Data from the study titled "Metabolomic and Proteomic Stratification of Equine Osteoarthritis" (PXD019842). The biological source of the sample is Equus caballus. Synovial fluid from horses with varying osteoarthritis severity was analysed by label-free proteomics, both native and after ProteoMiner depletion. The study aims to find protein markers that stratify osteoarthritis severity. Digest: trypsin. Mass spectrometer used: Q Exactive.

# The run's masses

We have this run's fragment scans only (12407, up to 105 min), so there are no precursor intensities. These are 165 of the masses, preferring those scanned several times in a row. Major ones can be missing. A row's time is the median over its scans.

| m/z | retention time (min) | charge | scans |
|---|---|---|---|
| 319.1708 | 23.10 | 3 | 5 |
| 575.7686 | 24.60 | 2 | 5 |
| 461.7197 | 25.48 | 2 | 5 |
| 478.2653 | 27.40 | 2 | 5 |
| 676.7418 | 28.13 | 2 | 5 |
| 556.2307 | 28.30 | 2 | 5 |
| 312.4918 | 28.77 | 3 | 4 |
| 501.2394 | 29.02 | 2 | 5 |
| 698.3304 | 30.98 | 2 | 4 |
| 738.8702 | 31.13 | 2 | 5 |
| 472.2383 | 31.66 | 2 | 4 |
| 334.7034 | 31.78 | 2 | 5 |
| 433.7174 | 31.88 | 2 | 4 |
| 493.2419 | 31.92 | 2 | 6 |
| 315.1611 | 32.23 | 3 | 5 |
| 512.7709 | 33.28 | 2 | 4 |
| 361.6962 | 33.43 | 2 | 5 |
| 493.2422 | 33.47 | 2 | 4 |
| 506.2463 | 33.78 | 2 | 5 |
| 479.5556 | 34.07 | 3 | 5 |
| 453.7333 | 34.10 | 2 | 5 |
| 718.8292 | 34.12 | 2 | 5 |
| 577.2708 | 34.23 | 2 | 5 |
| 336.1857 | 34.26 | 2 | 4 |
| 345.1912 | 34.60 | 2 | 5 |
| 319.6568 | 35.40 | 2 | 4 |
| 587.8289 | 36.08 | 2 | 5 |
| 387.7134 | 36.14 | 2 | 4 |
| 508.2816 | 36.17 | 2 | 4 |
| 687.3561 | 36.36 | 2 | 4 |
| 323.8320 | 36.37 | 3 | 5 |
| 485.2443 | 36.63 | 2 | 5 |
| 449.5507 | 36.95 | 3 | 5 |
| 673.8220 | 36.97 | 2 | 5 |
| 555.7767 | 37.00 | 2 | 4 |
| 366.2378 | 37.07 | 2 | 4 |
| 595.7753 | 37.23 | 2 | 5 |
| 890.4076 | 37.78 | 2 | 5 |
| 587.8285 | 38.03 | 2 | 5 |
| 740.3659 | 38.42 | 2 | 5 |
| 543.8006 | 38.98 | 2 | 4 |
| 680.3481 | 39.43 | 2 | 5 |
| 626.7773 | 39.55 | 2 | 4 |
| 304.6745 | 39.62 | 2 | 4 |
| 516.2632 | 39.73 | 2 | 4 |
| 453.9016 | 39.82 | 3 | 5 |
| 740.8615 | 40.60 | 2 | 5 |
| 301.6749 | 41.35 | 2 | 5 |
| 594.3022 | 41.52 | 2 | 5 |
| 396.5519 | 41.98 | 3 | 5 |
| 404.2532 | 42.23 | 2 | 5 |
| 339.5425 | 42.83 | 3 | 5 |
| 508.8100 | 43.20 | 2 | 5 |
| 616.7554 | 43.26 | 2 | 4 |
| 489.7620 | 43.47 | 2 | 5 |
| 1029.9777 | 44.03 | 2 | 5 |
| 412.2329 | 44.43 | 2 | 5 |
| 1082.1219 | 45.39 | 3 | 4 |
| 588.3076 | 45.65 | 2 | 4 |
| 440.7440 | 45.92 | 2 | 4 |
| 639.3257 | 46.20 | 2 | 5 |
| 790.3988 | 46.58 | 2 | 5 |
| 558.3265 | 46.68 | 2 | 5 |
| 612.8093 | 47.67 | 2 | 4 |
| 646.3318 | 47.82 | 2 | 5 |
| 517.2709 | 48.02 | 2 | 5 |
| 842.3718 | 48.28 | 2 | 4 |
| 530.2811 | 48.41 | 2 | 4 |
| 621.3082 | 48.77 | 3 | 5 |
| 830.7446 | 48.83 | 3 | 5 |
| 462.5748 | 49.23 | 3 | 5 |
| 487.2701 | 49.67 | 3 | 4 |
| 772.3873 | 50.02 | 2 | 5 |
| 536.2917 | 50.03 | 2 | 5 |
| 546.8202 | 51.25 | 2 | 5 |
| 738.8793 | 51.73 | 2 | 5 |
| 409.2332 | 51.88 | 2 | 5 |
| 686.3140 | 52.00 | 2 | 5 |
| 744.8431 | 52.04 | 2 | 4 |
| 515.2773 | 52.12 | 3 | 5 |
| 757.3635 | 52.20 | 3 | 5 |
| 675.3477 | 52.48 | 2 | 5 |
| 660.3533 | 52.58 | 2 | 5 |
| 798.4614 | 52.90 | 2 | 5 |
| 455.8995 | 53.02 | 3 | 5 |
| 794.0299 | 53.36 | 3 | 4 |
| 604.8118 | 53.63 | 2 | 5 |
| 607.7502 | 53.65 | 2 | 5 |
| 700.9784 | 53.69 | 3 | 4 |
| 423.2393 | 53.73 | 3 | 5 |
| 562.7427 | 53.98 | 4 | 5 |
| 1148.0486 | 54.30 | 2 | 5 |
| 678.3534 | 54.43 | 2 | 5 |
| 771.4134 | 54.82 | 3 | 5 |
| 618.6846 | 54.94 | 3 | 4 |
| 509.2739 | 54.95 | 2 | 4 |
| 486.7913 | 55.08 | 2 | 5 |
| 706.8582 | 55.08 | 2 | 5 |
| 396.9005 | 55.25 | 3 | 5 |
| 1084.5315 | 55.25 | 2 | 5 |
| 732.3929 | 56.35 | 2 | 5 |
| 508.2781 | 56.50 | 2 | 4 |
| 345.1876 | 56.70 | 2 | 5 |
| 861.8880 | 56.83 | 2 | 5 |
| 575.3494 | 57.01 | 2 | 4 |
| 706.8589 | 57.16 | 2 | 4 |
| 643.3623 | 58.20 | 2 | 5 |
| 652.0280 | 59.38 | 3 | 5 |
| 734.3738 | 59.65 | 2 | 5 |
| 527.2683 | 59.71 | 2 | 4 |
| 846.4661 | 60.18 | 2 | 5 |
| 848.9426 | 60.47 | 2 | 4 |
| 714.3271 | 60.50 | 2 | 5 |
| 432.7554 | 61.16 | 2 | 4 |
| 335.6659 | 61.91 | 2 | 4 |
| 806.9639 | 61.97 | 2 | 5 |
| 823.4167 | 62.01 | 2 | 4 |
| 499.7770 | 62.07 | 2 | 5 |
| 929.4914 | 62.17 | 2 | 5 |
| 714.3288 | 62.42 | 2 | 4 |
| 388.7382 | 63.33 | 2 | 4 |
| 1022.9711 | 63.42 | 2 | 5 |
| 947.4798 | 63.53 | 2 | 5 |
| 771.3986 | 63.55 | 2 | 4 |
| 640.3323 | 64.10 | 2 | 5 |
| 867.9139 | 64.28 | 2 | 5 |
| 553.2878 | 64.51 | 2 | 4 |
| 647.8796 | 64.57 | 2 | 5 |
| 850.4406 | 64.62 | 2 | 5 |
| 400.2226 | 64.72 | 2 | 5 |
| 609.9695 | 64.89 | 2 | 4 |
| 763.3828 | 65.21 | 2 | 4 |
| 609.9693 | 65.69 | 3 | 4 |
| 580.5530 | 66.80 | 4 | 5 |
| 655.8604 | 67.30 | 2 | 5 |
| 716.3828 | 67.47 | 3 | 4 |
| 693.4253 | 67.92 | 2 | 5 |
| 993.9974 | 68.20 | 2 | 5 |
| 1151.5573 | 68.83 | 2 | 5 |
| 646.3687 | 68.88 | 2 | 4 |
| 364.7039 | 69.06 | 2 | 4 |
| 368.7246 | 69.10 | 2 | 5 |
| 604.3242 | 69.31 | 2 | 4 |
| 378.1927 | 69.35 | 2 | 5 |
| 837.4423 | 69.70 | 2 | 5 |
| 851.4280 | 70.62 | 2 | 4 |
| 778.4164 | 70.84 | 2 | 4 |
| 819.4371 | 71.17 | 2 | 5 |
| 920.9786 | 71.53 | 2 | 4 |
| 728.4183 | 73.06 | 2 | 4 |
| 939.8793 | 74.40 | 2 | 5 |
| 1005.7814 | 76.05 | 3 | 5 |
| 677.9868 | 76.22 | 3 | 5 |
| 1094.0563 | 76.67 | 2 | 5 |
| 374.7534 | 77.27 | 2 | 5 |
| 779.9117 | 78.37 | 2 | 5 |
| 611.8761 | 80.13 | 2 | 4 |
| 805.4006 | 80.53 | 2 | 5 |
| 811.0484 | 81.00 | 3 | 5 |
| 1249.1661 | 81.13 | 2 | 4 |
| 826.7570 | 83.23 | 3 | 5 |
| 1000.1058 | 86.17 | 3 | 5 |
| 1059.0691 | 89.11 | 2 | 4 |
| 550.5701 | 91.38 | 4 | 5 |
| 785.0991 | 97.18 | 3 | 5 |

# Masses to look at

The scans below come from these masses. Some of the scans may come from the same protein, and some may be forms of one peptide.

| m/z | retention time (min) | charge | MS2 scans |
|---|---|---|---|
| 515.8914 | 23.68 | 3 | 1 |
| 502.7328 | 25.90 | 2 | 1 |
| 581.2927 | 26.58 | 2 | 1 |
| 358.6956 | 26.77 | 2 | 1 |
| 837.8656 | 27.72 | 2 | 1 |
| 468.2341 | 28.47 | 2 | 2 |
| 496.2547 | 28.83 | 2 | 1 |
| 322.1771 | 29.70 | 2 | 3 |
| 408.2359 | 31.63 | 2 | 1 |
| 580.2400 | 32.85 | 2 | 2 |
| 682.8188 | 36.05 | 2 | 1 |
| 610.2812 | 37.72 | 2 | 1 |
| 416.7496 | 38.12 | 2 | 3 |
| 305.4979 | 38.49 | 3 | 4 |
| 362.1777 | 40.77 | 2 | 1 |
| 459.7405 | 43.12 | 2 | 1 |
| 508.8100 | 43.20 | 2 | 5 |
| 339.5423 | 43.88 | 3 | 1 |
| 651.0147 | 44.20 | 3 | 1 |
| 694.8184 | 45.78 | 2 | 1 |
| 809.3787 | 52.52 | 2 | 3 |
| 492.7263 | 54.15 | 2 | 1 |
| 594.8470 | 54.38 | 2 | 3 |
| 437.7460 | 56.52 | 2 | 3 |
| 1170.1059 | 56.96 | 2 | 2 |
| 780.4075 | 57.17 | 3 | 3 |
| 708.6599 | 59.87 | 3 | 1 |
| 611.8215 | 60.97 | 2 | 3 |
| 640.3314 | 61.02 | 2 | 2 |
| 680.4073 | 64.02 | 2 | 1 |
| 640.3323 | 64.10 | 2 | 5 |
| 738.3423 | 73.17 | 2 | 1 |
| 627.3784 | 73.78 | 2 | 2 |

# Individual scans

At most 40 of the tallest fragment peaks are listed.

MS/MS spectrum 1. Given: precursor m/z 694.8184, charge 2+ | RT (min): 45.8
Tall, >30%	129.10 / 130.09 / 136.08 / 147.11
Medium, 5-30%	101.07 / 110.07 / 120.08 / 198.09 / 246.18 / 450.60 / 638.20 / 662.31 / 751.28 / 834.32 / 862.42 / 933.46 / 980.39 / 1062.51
Best hit: C(+39.99)QNHDLTQYVK
Certainty: 70%
Alternative assignments: -
Source protein: lysozyme (LYZ, F7CU94), if the peptide is right
What each peak is:
136.08  immonium Y
129.10  y1-H2O
147.11  y1
130.09  y1-NH3
751.28  b6
638.20  b5
110.07  immonium H
980.39  b8
246.18  y2
101.07  immonium Q
834.32  b7-H2O

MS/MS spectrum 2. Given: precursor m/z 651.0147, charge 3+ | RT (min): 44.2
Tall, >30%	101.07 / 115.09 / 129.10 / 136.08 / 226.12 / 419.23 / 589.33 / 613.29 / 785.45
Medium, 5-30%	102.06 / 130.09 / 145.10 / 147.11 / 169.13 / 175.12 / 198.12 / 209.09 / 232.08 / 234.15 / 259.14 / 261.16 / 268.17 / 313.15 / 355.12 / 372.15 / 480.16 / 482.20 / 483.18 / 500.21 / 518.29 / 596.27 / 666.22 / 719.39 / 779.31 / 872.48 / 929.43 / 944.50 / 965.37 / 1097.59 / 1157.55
Best hit: QDQQIIQPQSPVAVGQSK
Certainty: 99%
Alternative assignments: -
Source protein: Fibronectin (FN1, Q28377)
What each peak is:
226.12  internal QP
129.10  y1-H2O
101.07  a1
785.45  y8
419.23  y4
613.29  b5
589.33  y6
147.11  y1
500.21  b4
372.15  b3
313.15  internal PQS
872.48  y9
596.27  b5-NH3
483.18  b4-NH3
518.29  y5
130.09  y1-NH3
482.20  b4-H2O
198.12  internal QP-CO
355.12  b3-NH3
268.17  internal PVA
234.15  y2
1097.59  y11

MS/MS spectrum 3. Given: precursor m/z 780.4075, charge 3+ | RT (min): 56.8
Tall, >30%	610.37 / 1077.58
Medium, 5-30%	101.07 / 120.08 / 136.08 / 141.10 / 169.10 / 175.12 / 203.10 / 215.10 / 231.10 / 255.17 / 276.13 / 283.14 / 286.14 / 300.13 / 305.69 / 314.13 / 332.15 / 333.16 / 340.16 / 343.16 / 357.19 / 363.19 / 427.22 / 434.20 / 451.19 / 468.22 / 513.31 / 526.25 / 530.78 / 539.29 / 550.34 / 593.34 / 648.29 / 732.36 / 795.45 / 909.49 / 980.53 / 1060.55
Best hit: TETITGFQVDAVPANGQPPIQR
Certainty: 90%
Alternative assignments: -
Source protein: Fibronectin (FN1, Q28377)
What each peak is:
1077.58  y10
610.37  y5
231.10  b2
141.10  internal PA-CO
203.10  a2
120.08  immonium F
169.10  internal PA
314.13  b3-H2O
909.49  y8
305.69  y5(2+)
332.15  b3
513.31  y4
593.34  y5-NH3
795.45  y7
283.14  internal PAN
101.07  immonium Q
175.12  y1
468.22  internal PANGQ
539.29  y10(2+)
1060.55  y10-NH3
980.53  y9
340.16  internal PANG
427.22  b4-H2O
300.13  internal NGQ
276.13  internal FQ
343.16  internal QVD
333.16  internal GFQ
286.14  internal VDA
434.20  internal TGFQ
732.36  b7-H2O
215.10  internal VD
530.78  y10-NH3(2+)

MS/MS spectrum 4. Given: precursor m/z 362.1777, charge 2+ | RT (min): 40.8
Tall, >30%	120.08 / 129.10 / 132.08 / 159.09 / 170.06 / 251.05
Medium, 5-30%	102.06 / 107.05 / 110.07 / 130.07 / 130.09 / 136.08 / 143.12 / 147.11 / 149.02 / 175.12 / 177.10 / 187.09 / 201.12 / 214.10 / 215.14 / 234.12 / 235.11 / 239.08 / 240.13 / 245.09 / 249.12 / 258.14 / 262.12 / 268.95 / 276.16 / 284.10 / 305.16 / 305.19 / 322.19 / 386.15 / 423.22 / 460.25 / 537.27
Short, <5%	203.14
Best hit: TVGGSM(+15.99)R
Certainty: 85%
Alternative assignments: -
Source protein: F-box protein 42 (FBXO42, A0A9L0SFW1)
What each peak is:
258.14  b3
175.12  y1
262.12  y5(2+)
240.13  b3-H2O
201.12  b2

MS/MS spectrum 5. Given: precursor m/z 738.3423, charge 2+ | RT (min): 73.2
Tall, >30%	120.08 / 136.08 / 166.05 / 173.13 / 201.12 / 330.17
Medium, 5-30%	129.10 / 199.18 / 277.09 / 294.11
Best hit: SLEYLDLSFNQM(+15.99)
Certainty: 80%
Alternative assignments: -
Source protein: Lumican (LUM, A0A9L0T021), if the peptide is right
What each peak is:
201.12  b2
173.13  a2
136.08  immonium Y
330.17  b3
120.08  immonium F
166.05  y1
277.09  y2-NH3
294.11  y2

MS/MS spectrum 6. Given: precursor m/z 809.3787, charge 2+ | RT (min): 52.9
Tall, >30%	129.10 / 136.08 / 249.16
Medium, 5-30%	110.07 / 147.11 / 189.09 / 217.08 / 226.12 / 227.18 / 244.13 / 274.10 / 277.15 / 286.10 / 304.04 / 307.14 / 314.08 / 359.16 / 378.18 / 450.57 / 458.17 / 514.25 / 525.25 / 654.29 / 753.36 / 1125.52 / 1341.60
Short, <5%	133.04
Best hit: LYSETGDVVEFAC(+57.02)K
Certainty: 99%
Alternative assignments: -
Source protein: Complement factor H (CFH, F7E3H8)
What each peak is:
136.08  immonium Y
129.10  y1-H2O
249.16  a2
307.14  y2
525.25  y4
277.15  b2
654.29  y5
217.08  internal SE
1341.60  y12
378.18  y3
753.36  y6
1125.52  y10
274.10  internal TGD
189.09  internal SE-CO
147.11  y1
133.04  immonium C(cam)

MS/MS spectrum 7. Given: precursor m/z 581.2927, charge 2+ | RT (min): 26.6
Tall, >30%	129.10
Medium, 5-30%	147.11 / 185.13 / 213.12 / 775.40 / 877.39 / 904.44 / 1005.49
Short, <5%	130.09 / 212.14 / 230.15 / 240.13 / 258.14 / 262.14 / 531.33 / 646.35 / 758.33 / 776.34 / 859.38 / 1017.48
Best hit: KEEDEQQKK
Certainty: 98%
Alternative assignments: -
Source protein: RNA binding motif protein 23 (RBM23, A0A5F5PVI0)
What each peak is:
129.10  y1-H2O
904.44  y7
775.40  y6
147.11  y1
130.09  y1-NH3
531.33  y4
258.14  b2
240.13  b2-H2O
230.15  a2

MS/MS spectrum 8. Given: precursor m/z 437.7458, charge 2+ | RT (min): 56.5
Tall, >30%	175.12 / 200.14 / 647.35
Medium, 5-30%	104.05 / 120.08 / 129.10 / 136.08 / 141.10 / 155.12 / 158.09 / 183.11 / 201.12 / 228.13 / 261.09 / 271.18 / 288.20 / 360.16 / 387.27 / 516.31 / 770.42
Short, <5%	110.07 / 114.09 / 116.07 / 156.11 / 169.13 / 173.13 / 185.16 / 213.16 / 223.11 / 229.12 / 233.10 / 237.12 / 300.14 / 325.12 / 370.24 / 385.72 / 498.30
Best hit: NIMEVLR
Certainty: 99%
Alternative assignments: -
Source protein: Fibrinogen alpha chain (FGA, A0A3Q2HTG2)
What each peak is:
200.14  a2
647.35  y5
175.12  y1
516.31  y4
261.09  internal ME
387.27  y3
271.18  y2-NH3
360.16  internal MEV
228.13  b2
104.05  immonium M
158.09  y1-NH3
288.20  y2
201.12  internal EV-CO
498.30  y4-H2O
185.16  internal VL-CO
213.16  internal VL
229.12  internal EV
370.24  y3-NH3
233.10  internal ME-CO

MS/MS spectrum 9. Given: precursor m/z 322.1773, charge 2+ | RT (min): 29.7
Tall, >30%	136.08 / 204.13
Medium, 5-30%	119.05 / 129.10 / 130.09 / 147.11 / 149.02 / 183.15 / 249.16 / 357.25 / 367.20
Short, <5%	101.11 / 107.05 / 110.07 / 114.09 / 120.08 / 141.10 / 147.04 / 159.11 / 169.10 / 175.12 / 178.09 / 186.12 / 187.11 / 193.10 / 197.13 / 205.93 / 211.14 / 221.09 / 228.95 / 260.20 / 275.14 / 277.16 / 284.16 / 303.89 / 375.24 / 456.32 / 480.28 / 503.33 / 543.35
Best hit: unknown

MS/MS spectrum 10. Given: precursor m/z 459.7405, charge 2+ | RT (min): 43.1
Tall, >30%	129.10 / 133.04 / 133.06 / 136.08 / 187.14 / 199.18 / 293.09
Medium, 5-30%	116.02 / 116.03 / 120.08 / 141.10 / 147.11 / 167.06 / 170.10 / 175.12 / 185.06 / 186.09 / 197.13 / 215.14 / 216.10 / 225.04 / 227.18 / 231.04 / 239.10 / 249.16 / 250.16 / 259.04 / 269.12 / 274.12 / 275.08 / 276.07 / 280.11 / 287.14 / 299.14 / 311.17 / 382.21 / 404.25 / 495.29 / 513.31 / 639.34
Best hit: LIANTLC(+57.02)N
Certainty: 98%
Alternative assignments: -
Source protein: Factor VII-activating protease (HABP2, A0A5F5PJC3)
What each peak is:
133.06  y1
133.04  immonium C(cam)
199.18  a2
293.09  y2
227.18  b2
269.12  internal ANT-H2O
276.07  y2-NH3
287.14  internal ANT
275.08  y2-H2O
513.31  b5
495.29  b5-H2O
116.03  y1-NH3

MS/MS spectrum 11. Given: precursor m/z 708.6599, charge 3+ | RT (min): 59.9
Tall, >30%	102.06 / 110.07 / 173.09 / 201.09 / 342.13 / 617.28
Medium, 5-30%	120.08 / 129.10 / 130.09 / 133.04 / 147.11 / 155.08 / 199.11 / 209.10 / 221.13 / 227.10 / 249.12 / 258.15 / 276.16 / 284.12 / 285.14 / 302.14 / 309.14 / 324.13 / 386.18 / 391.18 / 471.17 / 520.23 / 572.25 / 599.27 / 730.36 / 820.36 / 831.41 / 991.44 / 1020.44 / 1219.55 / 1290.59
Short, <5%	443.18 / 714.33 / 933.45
Best hit: AETFTFHADIC(+57.02)TLPEDEK
Certainty: 99%
Alternative assignments: -
Source protein: Albumin (ALB, P35747)
What each peak is:
617.28  y5
173.09  a2
201.09  b2
102.06  immonium E
342.13  internal PED
110.07  immonium H
276.16  y2
258.15  y2-H2O
221.13  internal TF-CO
391.18  y3
129.10  y1-H2O
133.04  immonium C(cam)
120.08  immonium F
471.17  internal PEDE
147.11  y1
130.09  y1-NH3
730.36  y6
249.12  internal TF
599.27  y5-H2O
227.10  internal PE
831.41  y7
302.14  b3
284.12  b3-H2O
991.44  y8
324.13  internal HAD
1020.44  b9
386.18  internal TFH
1290.59  y11
209.10  internal HA
520.23  y4
199.11  internal PE-CO
285.14  internal FH
309.14  y5(2+)
1219.55  y10
714.33  y12(2+)

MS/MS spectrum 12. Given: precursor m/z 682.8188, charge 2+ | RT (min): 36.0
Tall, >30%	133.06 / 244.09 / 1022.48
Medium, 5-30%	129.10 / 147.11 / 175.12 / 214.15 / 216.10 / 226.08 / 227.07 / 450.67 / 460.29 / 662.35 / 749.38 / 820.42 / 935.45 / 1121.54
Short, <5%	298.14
Best hit: DQVSDASSDLTAR
Certainty: 99%
Alternative assignments: -
Source protein: Pantetheinase (VNN1, F6Z129)
What each peak is:
244.09  b2
1022.48  y10
460.29  y4
227.07  b2-NH3
820.42  y8
749.38  y7
935.45  y9
175.12  y1
226.08  b2-H2O
1121.54  y11
662.35  y6
216.10  a2

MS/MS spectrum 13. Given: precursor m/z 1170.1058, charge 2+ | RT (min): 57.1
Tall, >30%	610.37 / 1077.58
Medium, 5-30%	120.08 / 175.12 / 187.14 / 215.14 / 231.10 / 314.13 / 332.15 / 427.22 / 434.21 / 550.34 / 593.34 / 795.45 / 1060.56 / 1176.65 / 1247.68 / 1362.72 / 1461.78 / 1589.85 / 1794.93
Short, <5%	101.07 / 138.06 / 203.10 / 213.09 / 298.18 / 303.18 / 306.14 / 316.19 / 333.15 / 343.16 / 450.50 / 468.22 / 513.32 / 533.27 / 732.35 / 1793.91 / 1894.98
Same neutral mass as scan 3, in a different charge state and at about the same time. The peaks in common include scan 3's b2, b3, y1, y4, y5, y7 and y10.
Best hit: TETITGFQVDAVPANGQPPIQR
Certainty: 99%
Alternative assignments: -
Source protein: Fibronectin (FN1, Q28377)
What each peak is:
1077.58  y10
610.37  y5
1362.72  y13
314.13  b3-H2O
231.10  b2
332.15  b3
593.34  y5-NH3
1461.78  y14
1247.68  y12
1176.65  y11
1060.56  y10-NH3
175.12  y1
1589.85  y15
120.08  immonium F
795.45  y7
434.21  internal TGFQ
427.22  b4-H2O
215.14  internal TI
187.14  internal TI-CO
298.18  internal TIT-H2O
333.15  internal GFQ
203.10  a2
101.07  immonium Q
1894.98  y18
732.35  b7-H2O
468.22  internal PANGQ
343.16  internal QVD
213.09  b2-H2O
513.32  y4
306.14  internal TGF
303.18  y2
316.19  internal TIT

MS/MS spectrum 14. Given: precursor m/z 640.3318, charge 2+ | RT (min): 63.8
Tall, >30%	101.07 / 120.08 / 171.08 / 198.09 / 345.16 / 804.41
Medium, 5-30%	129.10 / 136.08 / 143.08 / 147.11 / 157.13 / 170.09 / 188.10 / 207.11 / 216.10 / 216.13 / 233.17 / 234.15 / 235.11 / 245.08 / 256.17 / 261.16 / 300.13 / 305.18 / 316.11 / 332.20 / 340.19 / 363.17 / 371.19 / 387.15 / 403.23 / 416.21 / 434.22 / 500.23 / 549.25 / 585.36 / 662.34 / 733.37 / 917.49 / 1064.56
Best hit: (+57.02)-ASFLAAIDEASK
Certainty: 70%
Alternative assignments: -
Source protein: Apolipoprotein A-I (APOA1, A0A9L0RR06), if the peptide is right
What each peak is:
120.08  immonium F
101.07  a1
198.09  b2-H2O
804.41  y8
345.16  b3-H2O
216.10  b2
733.37  y7
549.25  y5
188.10  a2
917.49  y9
143.08  internal AA
234.15  y2
434.22  y4
305.18  y3
662.34  y6
129.10  y1-H2O
316.11  internal DEA
1064.56  y10
363.17  b3
233.17  internal FL-CO
147.11  y1
245.08  internal DE
256.17  internal LAA
261.16  internal FL
332.20  internal FLA
416.21  y4-H2O
235.11  internal SF
216.13  y2-H2O
371.19  internal AAID
207.11  internal SF-CO
403.23  internal FLAA

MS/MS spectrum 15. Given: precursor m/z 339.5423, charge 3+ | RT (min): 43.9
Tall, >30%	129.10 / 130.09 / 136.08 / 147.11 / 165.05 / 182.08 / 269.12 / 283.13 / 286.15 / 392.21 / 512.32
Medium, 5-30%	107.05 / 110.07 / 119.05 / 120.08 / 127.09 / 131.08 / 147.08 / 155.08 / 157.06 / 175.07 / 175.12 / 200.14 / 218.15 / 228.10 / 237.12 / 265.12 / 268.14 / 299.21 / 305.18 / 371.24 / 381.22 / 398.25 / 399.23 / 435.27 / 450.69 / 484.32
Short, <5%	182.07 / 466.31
Best hit: ERILLSSAK
Certainty: 99%
Alternative assignments: -
Source protein: Albumin (ALB, P35747)
What each peak is:
129.10  y1-H2O
286.15  b2
147.11  y1
512.32  b4
392.21  y4
269.12  b2-NH3
130.09  y1-NH3
218.15  y2
399.23  b3
484.32  a4
371.24  a3
305.18  y3
268.14  b2-H2O
200.14  y2-H2O
381.22  b3-H2O

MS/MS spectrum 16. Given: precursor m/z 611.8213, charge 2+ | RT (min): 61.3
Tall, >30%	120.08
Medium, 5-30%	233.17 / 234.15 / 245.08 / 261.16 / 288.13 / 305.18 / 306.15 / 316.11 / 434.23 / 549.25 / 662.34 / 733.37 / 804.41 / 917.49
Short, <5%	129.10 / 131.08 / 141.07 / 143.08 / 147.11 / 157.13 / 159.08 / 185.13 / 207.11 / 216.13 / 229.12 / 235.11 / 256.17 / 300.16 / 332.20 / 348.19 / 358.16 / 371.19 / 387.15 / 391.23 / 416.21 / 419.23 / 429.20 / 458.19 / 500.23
Best hit: ASFLAAIDEASK
Certainty: 99%
Alternative assignments: -
Source protein: Apolipoprotein A-I (APOA1, A0A9L0RR06)
What each peak is:
120.08  immonium F
288.13  b3-H2O
804.41  y8
733.37  y7
233.17  internal FL-CO
549.25  y5
305.18  y3
306.15  b3
434.23  y4
234.15  y2
662.34  y6
316.11  internal DEA
917.49  y9
261.16  internal FL
245.08  internal DE
207.11  internal SF-CO
157.13  internal LA-CO
185.13  internal LA
129.10  y1-H2O
147.11  y1
235.11  internal SF
131.08  a2
256.17  internal LAA
416.21  y4-H2O
159.08  b2
358.16  internal IDE
141.07  b2-H2O
391.23  a4
429.20  internal AIDE
216.13  y2-H2O
419.23  b4
300.16  internal AID
229.12  internal ID
371.19  internal AAID
143.08  internal AA
332.20  internal FLA
348.19  internal SFL

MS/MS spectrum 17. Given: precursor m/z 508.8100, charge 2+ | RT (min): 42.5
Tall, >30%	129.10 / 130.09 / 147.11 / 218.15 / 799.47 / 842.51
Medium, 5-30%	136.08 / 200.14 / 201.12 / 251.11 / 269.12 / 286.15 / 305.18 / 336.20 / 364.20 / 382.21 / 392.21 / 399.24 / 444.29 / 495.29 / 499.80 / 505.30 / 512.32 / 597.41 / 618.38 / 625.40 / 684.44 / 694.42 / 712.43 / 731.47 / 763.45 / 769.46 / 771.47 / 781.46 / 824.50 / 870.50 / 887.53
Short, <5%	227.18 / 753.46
Same neutral mass as scan 15, in a different charge state. The peaks in common include scan 15's b2, b3, b4, y1, y2, y3 and y4.
Best hit: ERILLSSAK
Certainty: 99%
Alternative assignments: -
Source protein: Albumin (ALB, P35747)
What each peak is:
129.10  y1-H2O
130.09  y1-NH3
147.11  y1
842.51  a8
799.47  b7
218.15  y2
512.32  b4
781.46  b7-H2O
771.47  a7
870.50  b8
269.12  b2-NH3
625.40  b5
712.43  b6
286.15  b2
694.42  b6-H2O
392.21  y4
444.29  y8(2+)
499.80  p-H2O(2+)
201.12  y2-NH3
382.21  b3-NH3
597.41  a5
305.18  y3
200.14  y2-H2O
731.47  y7
505.30  y5
399.24  b3
684.44  a6
618.38  y6
495.29  b4-NH3
227.18  internal IL

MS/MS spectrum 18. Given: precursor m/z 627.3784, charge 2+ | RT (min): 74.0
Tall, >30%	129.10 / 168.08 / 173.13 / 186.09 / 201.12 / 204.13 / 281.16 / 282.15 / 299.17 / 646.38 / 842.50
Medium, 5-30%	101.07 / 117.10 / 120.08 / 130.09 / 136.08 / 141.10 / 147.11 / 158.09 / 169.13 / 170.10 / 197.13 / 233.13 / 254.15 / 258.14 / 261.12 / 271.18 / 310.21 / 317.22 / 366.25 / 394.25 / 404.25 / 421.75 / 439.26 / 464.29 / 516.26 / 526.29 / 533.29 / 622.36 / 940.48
Best hit: none found

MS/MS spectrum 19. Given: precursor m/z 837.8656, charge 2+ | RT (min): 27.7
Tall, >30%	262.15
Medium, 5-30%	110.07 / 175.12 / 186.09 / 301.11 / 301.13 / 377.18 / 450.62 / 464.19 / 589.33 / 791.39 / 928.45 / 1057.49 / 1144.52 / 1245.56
Best hit: ANDETSEHSDVIDSR
Certainty: 99%
Alternative assignments: -
Source protein: Secreted phosphoprotein 1 (SPP1, F7AYC1)
What each peak is:
262.15  y2
928.45  y8
110.07  immonium H
301.11  b3
589.33  y5
791.39  y7
1144.52  y10
1245.56  y11
377.18  y3
186.09  b2
175.12  y1
1057.49  y9

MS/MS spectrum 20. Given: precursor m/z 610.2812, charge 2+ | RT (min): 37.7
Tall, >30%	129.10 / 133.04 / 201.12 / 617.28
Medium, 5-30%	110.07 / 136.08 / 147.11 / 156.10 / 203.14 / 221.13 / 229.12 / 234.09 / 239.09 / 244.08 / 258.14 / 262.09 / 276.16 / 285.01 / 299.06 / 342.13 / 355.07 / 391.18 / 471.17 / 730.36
Against scan 11, this peptide measures about 904.41 Da lighter. The peaks in common include scan 11's y1, y2, y3, y5 and y6.
Best hit: DIC(+57.02)TLPEDEK
Certainty: 99%
Alternative assignments: -
Source protein: Albumin (ALB, P35747)
What each peak is:
201.12  a2
617.28  y5
133.04  immonium C(cam)
129.10  y1-H2O
229.12  b2
730.36  y6
342.13  internal PED
276.16  y2
244.08  internal C(+57.02)T-H2O
258.14  y2-H2O
262.09  internal C(+57.02)T
471.17  internal PEDE
147.11  y1
391.18  y3
234.09  internal C(+57.02)T-CO

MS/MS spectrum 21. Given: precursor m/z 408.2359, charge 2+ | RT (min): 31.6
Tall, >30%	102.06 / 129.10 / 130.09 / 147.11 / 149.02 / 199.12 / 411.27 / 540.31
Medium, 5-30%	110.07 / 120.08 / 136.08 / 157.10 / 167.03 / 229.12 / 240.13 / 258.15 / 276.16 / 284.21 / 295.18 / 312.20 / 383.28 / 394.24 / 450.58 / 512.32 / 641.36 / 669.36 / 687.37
Best hit: KPKADEK
Certainty: 65%
Alternative assignments: -
Source protein: Calpastatin (CAST, A0A3Q2LD09), if the peptide is right
What each peak is:
129.10  y1-H2O
130.09  y1-NH3
540.31  b5
147.11  y1
102.06  immonium E
258.15  y2-H2O
512.32  a5
641.36  a6
669.36  b6
276.16  y2
687.37  y6

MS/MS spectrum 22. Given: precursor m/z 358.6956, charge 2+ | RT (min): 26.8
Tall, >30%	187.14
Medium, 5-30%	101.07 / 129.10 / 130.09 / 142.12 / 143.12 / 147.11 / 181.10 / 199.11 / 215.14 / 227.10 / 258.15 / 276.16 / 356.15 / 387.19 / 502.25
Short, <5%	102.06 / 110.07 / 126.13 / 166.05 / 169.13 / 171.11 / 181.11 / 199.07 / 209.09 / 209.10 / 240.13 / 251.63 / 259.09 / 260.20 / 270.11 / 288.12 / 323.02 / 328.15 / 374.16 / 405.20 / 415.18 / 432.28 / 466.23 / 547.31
Best hit: TLPSEAV
Certainty: 90%
Alternative assignments: -
Source protein: Histamine H2 receptor (HRH2, A0A9L0RFI2)
What each peak is:
187.14  a2
502.25  y5
387.19  y4-H2O
215.14  b2
270.11  internal SEA-H2O
405.20  y4
288.12  internal SEA
171.11  y2-H2O
102.06  immonium E

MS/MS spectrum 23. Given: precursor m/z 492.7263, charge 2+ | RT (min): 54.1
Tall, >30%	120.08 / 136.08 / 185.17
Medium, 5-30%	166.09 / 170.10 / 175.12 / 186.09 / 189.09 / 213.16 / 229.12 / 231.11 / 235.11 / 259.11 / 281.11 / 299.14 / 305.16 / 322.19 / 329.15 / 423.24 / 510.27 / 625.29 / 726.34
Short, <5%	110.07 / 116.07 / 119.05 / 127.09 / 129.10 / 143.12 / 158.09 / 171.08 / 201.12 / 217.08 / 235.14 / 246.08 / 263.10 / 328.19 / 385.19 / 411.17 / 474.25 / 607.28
Best hit: (-17.03)-QFTDSTFR
Certainty: 99%
Alternative assignments: -
Source protein: Ceruloplasmin (CP, F6PQ46)
What each peak is:
120.08  immonium F
510.27  y4
231.11  a2
175.12  y1
625.29  y5
423.24  y3
322.19  y2
259.11  b2
305.16  y2-NH3
726.34  y6
607.28  y5-H2O
158.09  y1-NH3

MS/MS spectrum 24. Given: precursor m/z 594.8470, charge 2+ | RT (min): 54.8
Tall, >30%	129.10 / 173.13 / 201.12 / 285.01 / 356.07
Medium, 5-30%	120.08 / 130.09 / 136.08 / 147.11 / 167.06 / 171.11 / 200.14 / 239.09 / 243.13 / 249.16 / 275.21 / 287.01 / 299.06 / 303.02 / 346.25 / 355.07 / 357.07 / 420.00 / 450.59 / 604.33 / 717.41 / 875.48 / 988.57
Best hit: SLLGTLEEAKK
Certainty: 99%
Alternative assignments: -
Source protein: Clusterin (CLU, Q29482)
What each peak is:
173.13  a2
201.12  b2
129.10  y1-H2O
875.48  y8
988.57  y9
147.11  y1
346.25  y3
243.13  internal LE
717.41  y6
200.14  internal AK
130.09  y1-NH3
604.33  y5
275.21  y2
171.11  internal LG

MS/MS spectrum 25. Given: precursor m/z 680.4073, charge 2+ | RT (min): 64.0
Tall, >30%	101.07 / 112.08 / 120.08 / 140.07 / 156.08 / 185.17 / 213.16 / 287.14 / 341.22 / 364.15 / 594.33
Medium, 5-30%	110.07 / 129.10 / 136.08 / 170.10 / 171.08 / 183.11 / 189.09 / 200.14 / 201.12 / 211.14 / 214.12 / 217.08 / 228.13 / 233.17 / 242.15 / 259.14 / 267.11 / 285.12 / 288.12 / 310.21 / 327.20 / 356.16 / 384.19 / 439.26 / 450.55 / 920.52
Best hit: unassigned

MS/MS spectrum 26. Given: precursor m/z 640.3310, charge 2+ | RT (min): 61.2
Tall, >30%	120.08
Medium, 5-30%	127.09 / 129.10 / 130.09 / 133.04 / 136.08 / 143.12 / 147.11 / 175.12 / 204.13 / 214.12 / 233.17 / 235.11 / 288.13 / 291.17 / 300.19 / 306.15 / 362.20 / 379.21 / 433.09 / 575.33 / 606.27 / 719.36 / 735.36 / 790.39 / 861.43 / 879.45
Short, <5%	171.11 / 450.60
Best hit: unidentified

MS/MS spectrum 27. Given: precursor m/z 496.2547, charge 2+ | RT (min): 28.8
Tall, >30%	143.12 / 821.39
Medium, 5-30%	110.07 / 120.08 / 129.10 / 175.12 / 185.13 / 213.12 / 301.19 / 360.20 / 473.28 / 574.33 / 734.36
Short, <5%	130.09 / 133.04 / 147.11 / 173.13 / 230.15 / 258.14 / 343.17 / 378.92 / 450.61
Best hit: KELNM(+15.99)GQR
Certainty: 60%
Alternative assignments: -
Source protein: Medium-chain specific acyl-CoA dehydrogenase, mitochondrial (ACADM, A0A3Q2HVF7), if the peptide is right
What each peak is:
734.36  y6
175.12  y1
360.20  y3
258.14  b2
230.15  a2
343.17  y3-NH3

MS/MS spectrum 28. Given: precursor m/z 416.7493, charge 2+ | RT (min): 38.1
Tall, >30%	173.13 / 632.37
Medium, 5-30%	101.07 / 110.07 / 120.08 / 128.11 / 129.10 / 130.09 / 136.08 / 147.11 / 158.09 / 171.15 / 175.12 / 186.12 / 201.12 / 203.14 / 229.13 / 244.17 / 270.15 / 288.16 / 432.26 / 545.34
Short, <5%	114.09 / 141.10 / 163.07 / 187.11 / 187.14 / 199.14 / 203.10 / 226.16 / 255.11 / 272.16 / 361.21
Best hit: SISISVAR
Certainty: 75%
Alternative assignments: -
Source protein: Keratin, type II cytoskeletal 1 (KRT1, P04264, Homo sapiens) (or a close relative), a common contaminant, if the peptide is right
What each peak is:
173.13  a2
632.37  y6
175.12  y1
201.12  b2
432.26  y4
270.15  b3-H2O
545.34  y5
229.13  y2-NH3
288.16  b3
158.09  y1-NH3
187.11  internal SV

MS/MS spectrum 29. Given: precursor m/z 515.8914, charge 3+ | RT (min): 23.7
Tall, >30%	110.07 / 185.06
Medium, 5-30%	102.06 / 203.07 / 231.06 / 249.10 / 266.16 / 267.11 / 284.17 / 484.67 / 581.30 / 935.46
Best hit: DDNEHPQEPAEHK
Certainty: 90%
Alternative assignments: -
Source protein: Serpin family A member 1 (SERPINA1, A0A5F5PRE7)
What each peak is:
110.07  immonium H
581.30  y5
284.17  y2
102.06  immonium E
267.11  internal EH
203.07  a2
935.46  y8
249.10  internal EH-H2O
231.06  b2
266.16  y2-H2O

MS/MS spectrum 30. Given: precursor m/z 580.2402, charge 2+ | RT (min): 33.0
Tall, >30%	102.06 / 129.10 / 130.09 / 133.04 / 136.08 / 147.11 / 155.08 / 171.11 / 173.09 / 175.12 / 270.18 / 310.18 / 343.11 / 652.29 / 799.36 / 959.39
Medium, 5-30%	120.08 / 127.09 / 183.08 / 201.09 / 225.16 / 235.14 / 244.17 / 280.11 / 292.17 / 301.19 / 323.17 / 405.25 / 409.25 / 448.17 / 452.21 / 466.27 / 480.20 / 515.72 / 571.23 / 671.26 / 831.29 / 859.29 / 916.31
Best hit: EAC(+57.02)FAEEGPK with a sodium ion in place of a proton (+21.982 Da); the site is not settled
Certainty: 90%
Alternative assignments: -
Source protein: Albumin (ALB, P35747)
What each peak is:
133.04  immonium C(cam)
129.10  y1-H2O
147.11  y1
799.36  y7
173.09  a2
959.39  y8
155.08  internal GP
130.09  y1-NH3
343.11  b3-H2O
102.06  a1
652.29  y6
244.17  y2
301.19  y3
120.08  immonium F
480.20  y8(2+)
571.23  p-H2O(2+)
183.08  b2-H2O
916.31  b8
831.29  a7
452.21  y4
201.09  b2
515.72  y9(2+)
127.09  internal GP-CO
859.29  b7

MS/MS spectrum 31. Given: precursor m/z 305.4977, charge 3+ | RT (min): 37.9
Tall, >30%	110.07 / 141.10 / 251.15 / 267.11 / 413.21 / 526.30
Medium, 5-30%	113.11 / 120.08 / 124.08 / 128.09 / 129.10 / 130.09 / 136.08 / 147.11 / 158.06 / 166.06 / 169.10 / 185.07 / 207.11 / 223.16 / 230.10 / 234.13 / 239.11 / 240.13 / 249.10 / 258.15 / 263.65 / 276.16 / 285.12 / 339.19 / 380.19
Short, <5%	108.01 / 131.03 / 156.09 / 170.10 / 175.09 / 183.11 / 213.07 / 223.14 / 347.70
Best hit: MEKLHEK
Certainty: 98%
Alternative assignments: -
Source protein: Bridge-like lipid transfer protein family member 3A (BLTP3A, A0A5F5PR17)
What each peak is:
110.07  immonium H
413.21  y3
526.30  y4
129.10  y1-H2O
258.15  y2-H2O
380.19  internal LHE
276.16  y2
130.09  y1-NH3
147.11  y1
263.65  y4(2+)
207.11  y3(2+)

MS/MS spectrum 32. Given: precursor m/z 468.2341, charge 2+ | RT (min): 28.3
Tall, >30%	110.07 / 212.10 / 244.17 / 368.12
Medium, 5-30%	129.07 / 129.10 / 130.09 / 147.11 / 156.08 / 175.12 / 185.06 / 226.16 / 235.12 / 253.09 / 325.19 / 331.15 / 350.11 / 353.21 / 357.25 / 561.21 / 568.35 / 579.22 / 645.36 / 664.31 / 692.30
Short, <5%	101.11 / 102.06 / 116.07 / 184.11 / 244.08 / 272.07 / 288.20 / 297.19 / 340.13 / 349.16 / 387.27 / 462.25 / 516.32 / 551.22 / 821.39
Best hit: DDHPNLPK
Certainty: 99%
Alternative assignments: -
Source protein: Albumin (ALB, P35747)
What each peak is:
110.07  immonium H
244.17  y2
212.10  internal PN
368.12  b3
129.10  y1-H2O
568.35  y5
325.19  internal PNL
579.22  b5
147.11  y1
226.16  y2-H2O
350.11  b3-H2O
664.31  a6
692.30  b6
130.09  y1-NH3
253.09  internal DH
353.21  y6(2+)
561.21  b5-H2O
357.25  y3
235.12  internal HP
462.25  internal HPNL
340.13  a3
101.11  immonium K
551.22  a5
184.11  internal PN-CO
349.16  internal HPN

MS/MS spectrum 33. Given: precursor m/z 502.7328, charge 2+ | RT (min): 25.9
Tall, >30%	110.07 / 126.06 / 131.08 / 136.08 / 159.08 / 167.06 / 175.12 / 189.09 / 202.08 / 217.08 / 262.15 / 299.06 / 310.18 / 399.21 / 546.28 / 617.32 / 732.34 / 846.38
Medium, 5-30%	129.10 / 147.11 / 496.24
Best hit: ASNDAFHSR
Certainty: 99%
Alternative assignments: -
Source protein: Cystatin C (CST3, A0A3Q2I5T2)
What each peak is:
617.32  y5
110.07  immonium H
262.15  y2
546.28  y4
399.21  y3
131.08  a2
732.34  y6
159.08  b2
175.12  y1
846.38  y7
202.08  internal SN

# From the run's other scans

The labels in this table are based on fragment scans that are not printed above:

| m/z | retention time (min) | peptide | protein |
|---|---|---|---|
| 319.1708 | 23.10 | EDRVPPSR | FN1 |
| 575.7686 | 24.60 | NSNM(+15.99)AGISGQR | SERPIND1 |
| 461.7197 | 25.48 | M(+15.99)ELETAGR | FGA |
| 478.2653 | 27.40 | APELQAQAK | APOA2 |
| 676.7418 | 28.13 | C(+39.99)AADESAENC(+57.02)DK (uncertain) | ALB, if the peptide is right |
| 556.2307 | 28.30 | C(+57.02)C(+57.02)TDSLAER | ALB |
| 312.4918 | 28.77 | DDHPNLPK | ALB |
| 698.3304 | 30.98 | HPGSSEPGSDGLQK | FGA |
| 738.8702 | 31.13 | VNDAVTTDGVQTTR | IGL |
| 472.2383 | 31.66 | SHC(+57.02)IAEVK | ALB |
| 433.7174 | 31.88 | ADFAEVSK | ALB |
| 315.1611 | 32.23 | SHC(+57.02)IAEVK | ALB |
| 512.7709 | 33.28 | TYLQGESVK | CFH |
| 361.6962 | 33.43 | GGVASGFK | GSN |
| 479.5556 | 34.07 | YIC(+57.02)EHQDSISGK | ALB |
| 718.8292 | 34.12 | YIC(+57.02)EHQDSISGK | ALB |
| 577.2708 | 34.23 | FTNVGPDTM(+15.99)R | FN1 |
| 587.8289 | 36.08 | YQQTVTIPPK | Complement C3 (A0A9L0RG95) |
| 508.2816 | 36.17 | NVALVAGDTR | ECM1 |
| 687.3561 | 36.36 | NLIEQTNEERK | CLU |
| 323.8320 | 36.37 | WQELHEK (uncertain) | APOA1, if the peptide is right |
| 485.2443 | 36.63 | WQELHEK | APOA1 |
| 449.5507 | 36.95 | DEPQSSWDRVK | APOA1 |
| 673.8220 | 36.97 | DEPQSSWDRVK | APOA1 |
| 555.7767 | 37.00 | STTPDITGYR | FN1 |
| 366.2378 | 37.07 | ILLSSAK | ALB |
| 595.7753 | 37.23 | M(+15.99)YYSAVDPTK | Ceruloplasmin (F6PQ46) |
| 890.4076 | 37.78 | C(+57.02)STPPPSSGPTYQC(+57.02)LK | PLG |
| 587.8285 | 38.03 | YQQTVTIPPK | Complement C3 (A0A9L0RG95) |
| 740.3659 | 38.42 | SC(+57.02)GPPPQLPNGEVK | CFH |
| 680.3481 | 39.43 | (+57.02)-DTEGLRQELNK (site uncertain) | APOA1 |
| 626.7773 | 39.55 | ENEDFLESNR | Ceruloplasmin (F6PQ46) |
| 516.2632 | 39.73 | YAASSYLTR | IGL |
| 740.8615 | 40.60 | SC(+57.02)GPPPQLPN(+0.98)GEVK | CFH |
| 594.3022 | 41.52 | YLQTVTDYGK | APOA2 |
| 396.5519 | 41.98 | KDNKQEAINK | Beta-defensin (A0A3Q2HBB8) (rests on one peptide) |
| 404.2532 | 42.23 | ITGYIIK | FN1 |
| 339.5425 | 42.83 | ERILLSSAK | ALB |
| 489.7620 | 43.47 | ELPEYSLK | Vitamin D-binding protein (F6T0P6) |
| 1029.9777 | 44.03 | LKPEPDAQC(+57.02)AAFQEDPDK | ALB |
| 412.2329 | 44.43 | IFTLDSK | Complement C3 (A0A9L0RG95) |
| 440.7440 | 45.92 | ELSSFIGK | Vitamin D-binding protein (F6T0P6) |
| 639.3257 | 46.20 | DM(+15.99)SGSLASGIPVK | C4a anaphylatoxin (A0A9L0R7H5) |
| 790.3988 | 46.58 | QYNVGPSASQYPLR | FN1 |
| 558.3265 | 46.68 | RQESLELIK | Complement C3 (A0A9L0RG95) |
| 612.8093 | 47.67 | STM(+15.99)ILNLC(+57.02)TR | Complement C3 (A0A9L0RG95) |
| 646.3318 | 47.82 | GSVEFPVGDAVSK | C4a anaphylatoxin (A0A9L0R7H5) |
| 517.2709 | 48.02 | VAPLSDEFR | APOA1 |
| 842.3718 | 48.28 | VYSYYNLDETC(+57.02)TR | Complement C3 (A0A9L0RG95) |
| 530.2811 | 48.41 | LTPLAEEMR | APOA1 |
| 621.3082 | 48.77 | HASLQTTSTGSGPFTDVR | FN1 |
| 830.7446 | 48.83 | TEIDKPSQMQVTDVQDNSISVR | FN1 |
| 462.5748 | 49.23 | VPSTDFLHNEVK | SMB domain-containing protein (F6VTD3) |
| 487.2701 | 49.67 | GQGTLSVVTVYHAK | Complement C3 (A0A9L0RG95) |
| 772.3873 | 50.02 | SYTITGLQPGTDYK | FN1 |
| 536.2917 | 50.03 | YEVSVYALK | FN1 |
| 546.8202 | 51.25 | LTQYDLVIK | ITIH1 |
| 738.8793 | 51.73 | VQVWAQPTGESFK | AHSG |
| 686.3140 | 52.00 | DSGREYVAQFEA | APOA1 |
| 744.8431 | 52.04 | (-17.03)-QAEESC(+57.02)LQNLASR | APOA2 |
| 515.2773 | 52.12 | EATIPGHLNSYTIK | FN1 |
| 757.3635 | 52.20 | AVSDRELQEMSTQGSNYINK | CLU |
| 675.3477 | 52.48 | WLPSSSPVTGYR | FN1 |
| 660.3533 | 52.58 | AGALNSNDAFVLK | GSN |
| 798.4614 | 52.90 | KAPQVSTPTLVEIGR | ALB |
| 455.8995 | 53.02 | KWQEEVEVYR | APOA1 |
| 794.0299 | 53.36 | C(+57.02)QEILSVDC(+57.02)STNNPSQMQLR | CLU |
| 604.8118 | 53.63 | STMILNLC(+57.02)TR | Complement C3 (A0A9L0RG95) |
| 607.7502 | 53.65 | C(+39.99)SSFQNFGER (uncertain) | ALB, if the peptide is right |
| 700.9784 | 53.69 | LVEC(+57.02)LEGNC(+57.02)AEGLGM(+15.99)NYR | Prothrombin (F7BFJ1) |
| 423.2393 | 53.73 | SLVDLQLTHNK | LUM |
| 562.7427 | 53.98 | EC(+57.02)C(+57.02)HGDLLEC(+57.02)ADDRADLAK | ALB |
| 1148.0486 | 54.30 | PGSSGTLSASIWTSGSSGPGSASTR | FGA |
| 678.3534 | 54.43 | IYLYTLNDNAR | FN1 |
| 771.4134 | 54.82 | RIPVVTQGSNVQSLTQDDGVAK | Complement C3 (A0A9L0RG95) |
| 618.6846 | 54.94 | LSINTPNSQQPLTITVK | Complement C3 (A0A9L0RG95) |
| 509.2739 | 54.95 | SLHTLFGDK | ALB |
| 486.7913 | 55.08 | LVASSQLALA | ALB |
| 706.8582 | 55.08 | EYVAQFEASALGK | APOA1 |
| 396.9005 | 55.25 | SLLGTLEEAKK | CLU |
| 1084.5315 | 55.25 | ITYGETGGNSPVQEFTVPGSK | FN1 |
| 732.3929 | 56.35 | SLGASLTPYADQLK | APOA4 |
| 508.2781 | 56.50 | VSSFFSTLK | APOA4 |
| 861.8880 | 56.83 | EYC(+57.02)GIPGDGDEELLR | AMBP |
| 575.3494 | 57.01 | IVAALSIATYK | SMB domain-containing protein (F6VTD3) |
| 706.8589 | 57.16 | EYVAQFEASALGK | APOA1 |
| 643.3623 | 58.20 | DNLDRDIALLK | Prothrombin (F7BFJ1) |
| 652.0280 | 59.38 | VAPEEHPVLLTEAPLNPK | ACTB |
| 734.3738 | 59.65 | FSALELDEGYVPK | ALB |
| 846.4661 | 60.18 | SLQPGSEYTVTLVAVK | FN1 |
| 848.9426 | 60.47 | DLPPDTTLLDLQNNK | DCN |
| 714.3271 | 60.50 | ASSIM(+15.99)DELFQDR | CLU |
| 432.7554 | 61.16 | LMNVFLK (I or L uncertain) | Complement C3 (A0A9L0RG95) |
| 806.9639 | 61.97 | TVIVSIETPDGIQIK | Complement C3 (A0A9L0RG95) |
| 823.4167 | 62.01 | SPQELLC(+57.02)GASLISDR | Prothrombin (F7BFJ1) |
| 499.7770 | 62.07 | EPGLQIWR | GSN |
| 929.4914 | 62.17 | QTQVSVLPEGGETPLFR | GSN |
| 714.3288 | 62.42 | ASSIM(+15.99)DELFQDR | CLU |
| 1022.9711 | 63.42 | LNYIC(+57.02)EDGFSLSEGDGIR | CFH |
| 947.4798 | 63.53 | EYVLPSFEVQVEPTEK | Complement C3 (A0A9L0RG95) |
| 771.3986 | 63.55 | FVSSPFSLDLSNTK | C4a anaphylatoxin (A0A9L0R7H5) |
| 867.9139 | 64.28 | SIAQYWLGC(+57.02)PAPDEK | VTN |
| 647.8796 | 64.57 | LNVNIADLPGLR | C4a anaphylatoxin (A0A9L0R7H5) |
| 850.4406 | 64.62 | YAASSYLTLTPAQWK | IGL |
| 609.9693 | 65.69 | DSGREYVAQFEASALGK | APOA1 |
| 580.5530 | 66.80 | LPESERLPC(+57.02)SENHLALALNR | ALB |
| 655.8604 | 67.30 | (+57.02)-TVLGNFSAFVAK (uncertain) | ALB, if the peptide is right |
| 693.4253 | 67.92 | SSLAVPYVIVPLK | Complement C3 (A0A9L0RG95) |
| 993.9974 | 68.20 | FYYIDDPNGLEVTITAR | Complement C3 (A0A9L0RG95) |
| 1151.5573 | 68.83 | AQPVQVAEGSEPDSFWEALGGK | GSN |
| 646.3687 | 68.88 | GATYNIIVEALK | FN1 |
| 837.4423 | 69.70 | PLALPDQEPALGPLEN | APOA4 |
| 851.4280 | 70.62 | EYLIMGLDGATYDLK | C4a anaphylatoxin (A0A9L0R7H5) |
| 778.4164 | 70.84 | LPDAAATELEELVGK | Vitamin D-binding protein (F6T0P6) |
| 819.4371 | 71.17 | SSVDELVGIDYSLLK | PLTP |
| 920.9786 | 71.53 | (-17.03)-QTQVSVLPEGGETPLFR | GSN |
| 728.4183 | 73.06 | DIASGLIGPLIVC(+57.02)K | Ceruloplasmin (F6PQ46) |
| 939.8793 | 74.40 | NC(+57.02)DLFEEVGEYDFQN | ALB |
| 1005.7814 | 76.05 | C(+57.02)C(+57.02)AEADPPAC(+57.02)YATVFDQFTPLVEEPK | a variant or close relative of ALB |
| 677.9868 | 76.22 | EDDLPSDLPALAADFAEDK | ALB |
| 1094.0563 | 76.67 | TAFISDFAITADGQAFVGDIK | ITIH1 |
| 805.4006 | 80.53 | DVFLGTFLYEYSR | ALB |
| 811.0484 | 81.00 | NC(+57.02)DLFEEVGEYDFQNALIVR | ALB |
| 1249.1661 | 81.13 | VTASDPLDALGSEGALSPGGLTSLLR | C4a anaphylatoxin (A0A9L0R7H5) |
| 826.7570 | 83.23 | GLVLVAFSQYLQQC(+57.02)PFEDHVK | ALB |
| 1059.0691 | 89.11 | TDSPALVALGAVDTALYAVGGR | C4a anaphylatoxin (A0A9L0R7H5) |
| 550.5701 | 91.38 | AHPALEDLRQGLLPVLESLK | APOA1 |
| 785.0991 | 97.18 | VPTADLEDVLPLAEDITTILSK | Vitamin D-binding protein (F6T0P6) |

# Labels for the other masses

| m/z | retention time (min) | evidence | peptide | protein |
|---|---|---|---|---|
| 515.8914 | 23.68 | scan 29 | DDNEHPQEPAEHK | SERPINA1 |
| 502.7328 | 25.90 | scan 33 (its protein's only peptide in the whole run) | ASNDAFHSR | CST3 (rests on one peptide) |
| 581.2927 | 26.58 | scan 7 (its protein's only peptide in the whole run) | KEEDEQQKK | RBM23 (rests on one peptide) |
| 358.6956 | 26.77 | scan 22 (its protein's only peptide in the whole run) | TLPSEAV | HRH2 (rests on one peptide) |
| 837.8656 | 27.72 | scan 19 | ANDETSEHSDVIDSR | SPP1 |
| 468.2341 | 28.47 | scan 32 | DDHPNLPK | ALB |
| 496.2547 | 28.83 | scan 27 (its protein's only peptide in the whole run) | KELNM(+15.99)GQR (uncertain) | ACADM, if the peptide is right (rests on one peptide) |
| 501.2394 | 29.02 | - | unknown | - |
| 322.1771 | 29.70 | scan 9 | unknown | - |
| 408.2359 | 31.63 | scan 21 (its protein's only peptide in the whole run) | KPKADEK (uncertain) | CAST, if the peptide is right (rests on one peptide) |
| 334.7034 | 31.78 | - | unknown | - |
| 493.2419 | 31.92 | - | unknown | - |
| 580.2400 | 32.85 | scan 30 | EAC(+57.02)FAEEGPK and a sodium ion in place of a proton (+21.982 Da), position not fixed by the fragments | ALB |
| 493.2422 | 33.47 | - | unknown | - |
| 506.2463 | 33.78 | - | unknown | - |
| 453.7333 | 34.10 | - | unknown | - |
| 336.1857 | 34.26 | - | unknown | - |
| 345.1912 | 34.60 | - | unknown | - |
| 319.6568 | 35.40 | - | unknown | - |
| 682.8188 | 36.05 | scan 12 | DQVSDASSDLTAR | VNN1 |
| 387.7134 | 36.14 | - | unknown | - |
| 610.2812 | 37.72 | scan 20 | DIC(+57.02)TLPEDEK | ALB |
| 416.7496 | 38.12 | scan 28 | SISISVAR (uncertain) | KRT1 of Homo sapiens (or a close relative), a contaminant, if the peptide is right |
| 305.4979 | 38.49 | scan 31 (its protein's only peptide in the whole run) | MEKLHEK | BLTP3A (rests on one peptide) |
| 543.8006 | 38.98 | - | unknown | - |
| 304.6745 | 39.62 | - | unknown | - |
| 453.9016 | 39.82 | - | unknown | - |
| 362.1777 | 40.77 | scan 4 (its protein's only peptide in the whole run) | TVGGSM(+15.99)R | FBXO42 (rests on one peptide) |
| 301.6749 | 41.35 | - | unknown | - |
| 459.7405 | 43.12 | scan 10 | LIANTLC(+57.02)N | HABP2 |
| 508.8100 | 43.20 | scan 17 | ERILLSSAK | ALB |
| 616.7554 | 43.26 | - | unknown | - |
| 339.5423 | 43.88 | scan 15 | ERILLSSAK | ALB |
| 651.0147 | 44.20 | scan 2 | QDQQIIQPQSPVAVGQSK | FN1 |
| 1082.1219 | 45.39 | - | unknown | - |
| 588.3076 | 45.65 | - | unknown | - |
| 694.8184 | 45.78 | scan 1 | C(+39.99)QNHDLTQYVK (uncertain) | LYZ, if the peptide is right |
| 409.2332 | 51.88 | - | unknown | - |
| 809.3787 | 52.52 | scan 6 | LYSETGDVVEFAC(+57.02)K | CFH |
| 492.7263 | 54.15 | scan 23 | (-17.03)-QFTDSTFR | Ceruloplasmin (F6PQ46) |
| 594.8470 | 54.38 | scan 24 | SLLGTLEEAKK | CLU |
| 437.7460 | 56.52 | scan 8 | NIMEVLR | FGA |
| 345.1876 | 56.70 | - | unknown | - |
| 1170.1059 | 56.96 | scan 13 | TETITGFQVDAVPANGQPPIQR | FN1 |
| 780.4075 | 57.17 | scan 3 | TETITGFQVDAVPANGQPPIQR | FN1 |
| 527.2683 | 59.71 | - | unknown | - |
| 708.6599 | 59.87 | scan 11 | AETFTFHADIC(+57.02)TLPEDEK | ALB |
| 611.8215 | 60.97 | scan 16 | ASFLAAIDEASK | APOA1 |
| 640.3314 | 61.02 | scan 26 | unknown | - |
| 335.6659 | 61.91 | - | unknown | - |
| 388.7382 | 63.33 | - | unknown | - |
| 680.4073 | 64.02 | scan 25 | unknown | - |
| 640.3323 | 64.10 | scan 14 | (+57.02)-ASFLAAIDEASK (uncertain) | APOA1, if the peptide is right |
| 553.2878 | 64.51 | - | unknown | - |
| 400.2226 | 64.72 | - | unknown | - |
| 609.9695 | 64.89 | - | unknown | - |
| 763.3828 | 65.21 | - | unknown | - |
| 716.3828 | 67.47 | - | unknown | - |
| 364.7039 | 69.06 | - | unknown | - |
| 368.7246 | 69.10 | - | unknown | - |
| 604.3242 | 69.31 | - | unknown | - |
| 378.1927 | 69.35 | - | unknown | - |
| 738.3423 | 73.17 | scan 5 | SLEYLDLSFNQM(+15.99) (uncertain) | LUM, if the peptide is right |
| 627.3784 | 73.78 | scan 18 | unknown | - |
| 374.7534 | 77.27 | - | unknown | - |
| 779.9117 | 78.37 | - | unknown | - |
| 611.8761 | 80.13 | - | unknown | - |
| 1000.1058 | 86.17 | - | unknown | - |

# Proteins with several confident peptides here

- Scans 2, 3 and 13: 2 peptides of Fibronectin (FN1, Q28377). These scans cover residues 32-49 and 1929-1950 of its 2477 residues.
- Scans 11, 15, 17, 20, 30 and 32: 5 peptides of Albumin (ALB, P35747). These scans cover residues 131-138, 210-218, 527-544 and 588-597 of its 607 residues.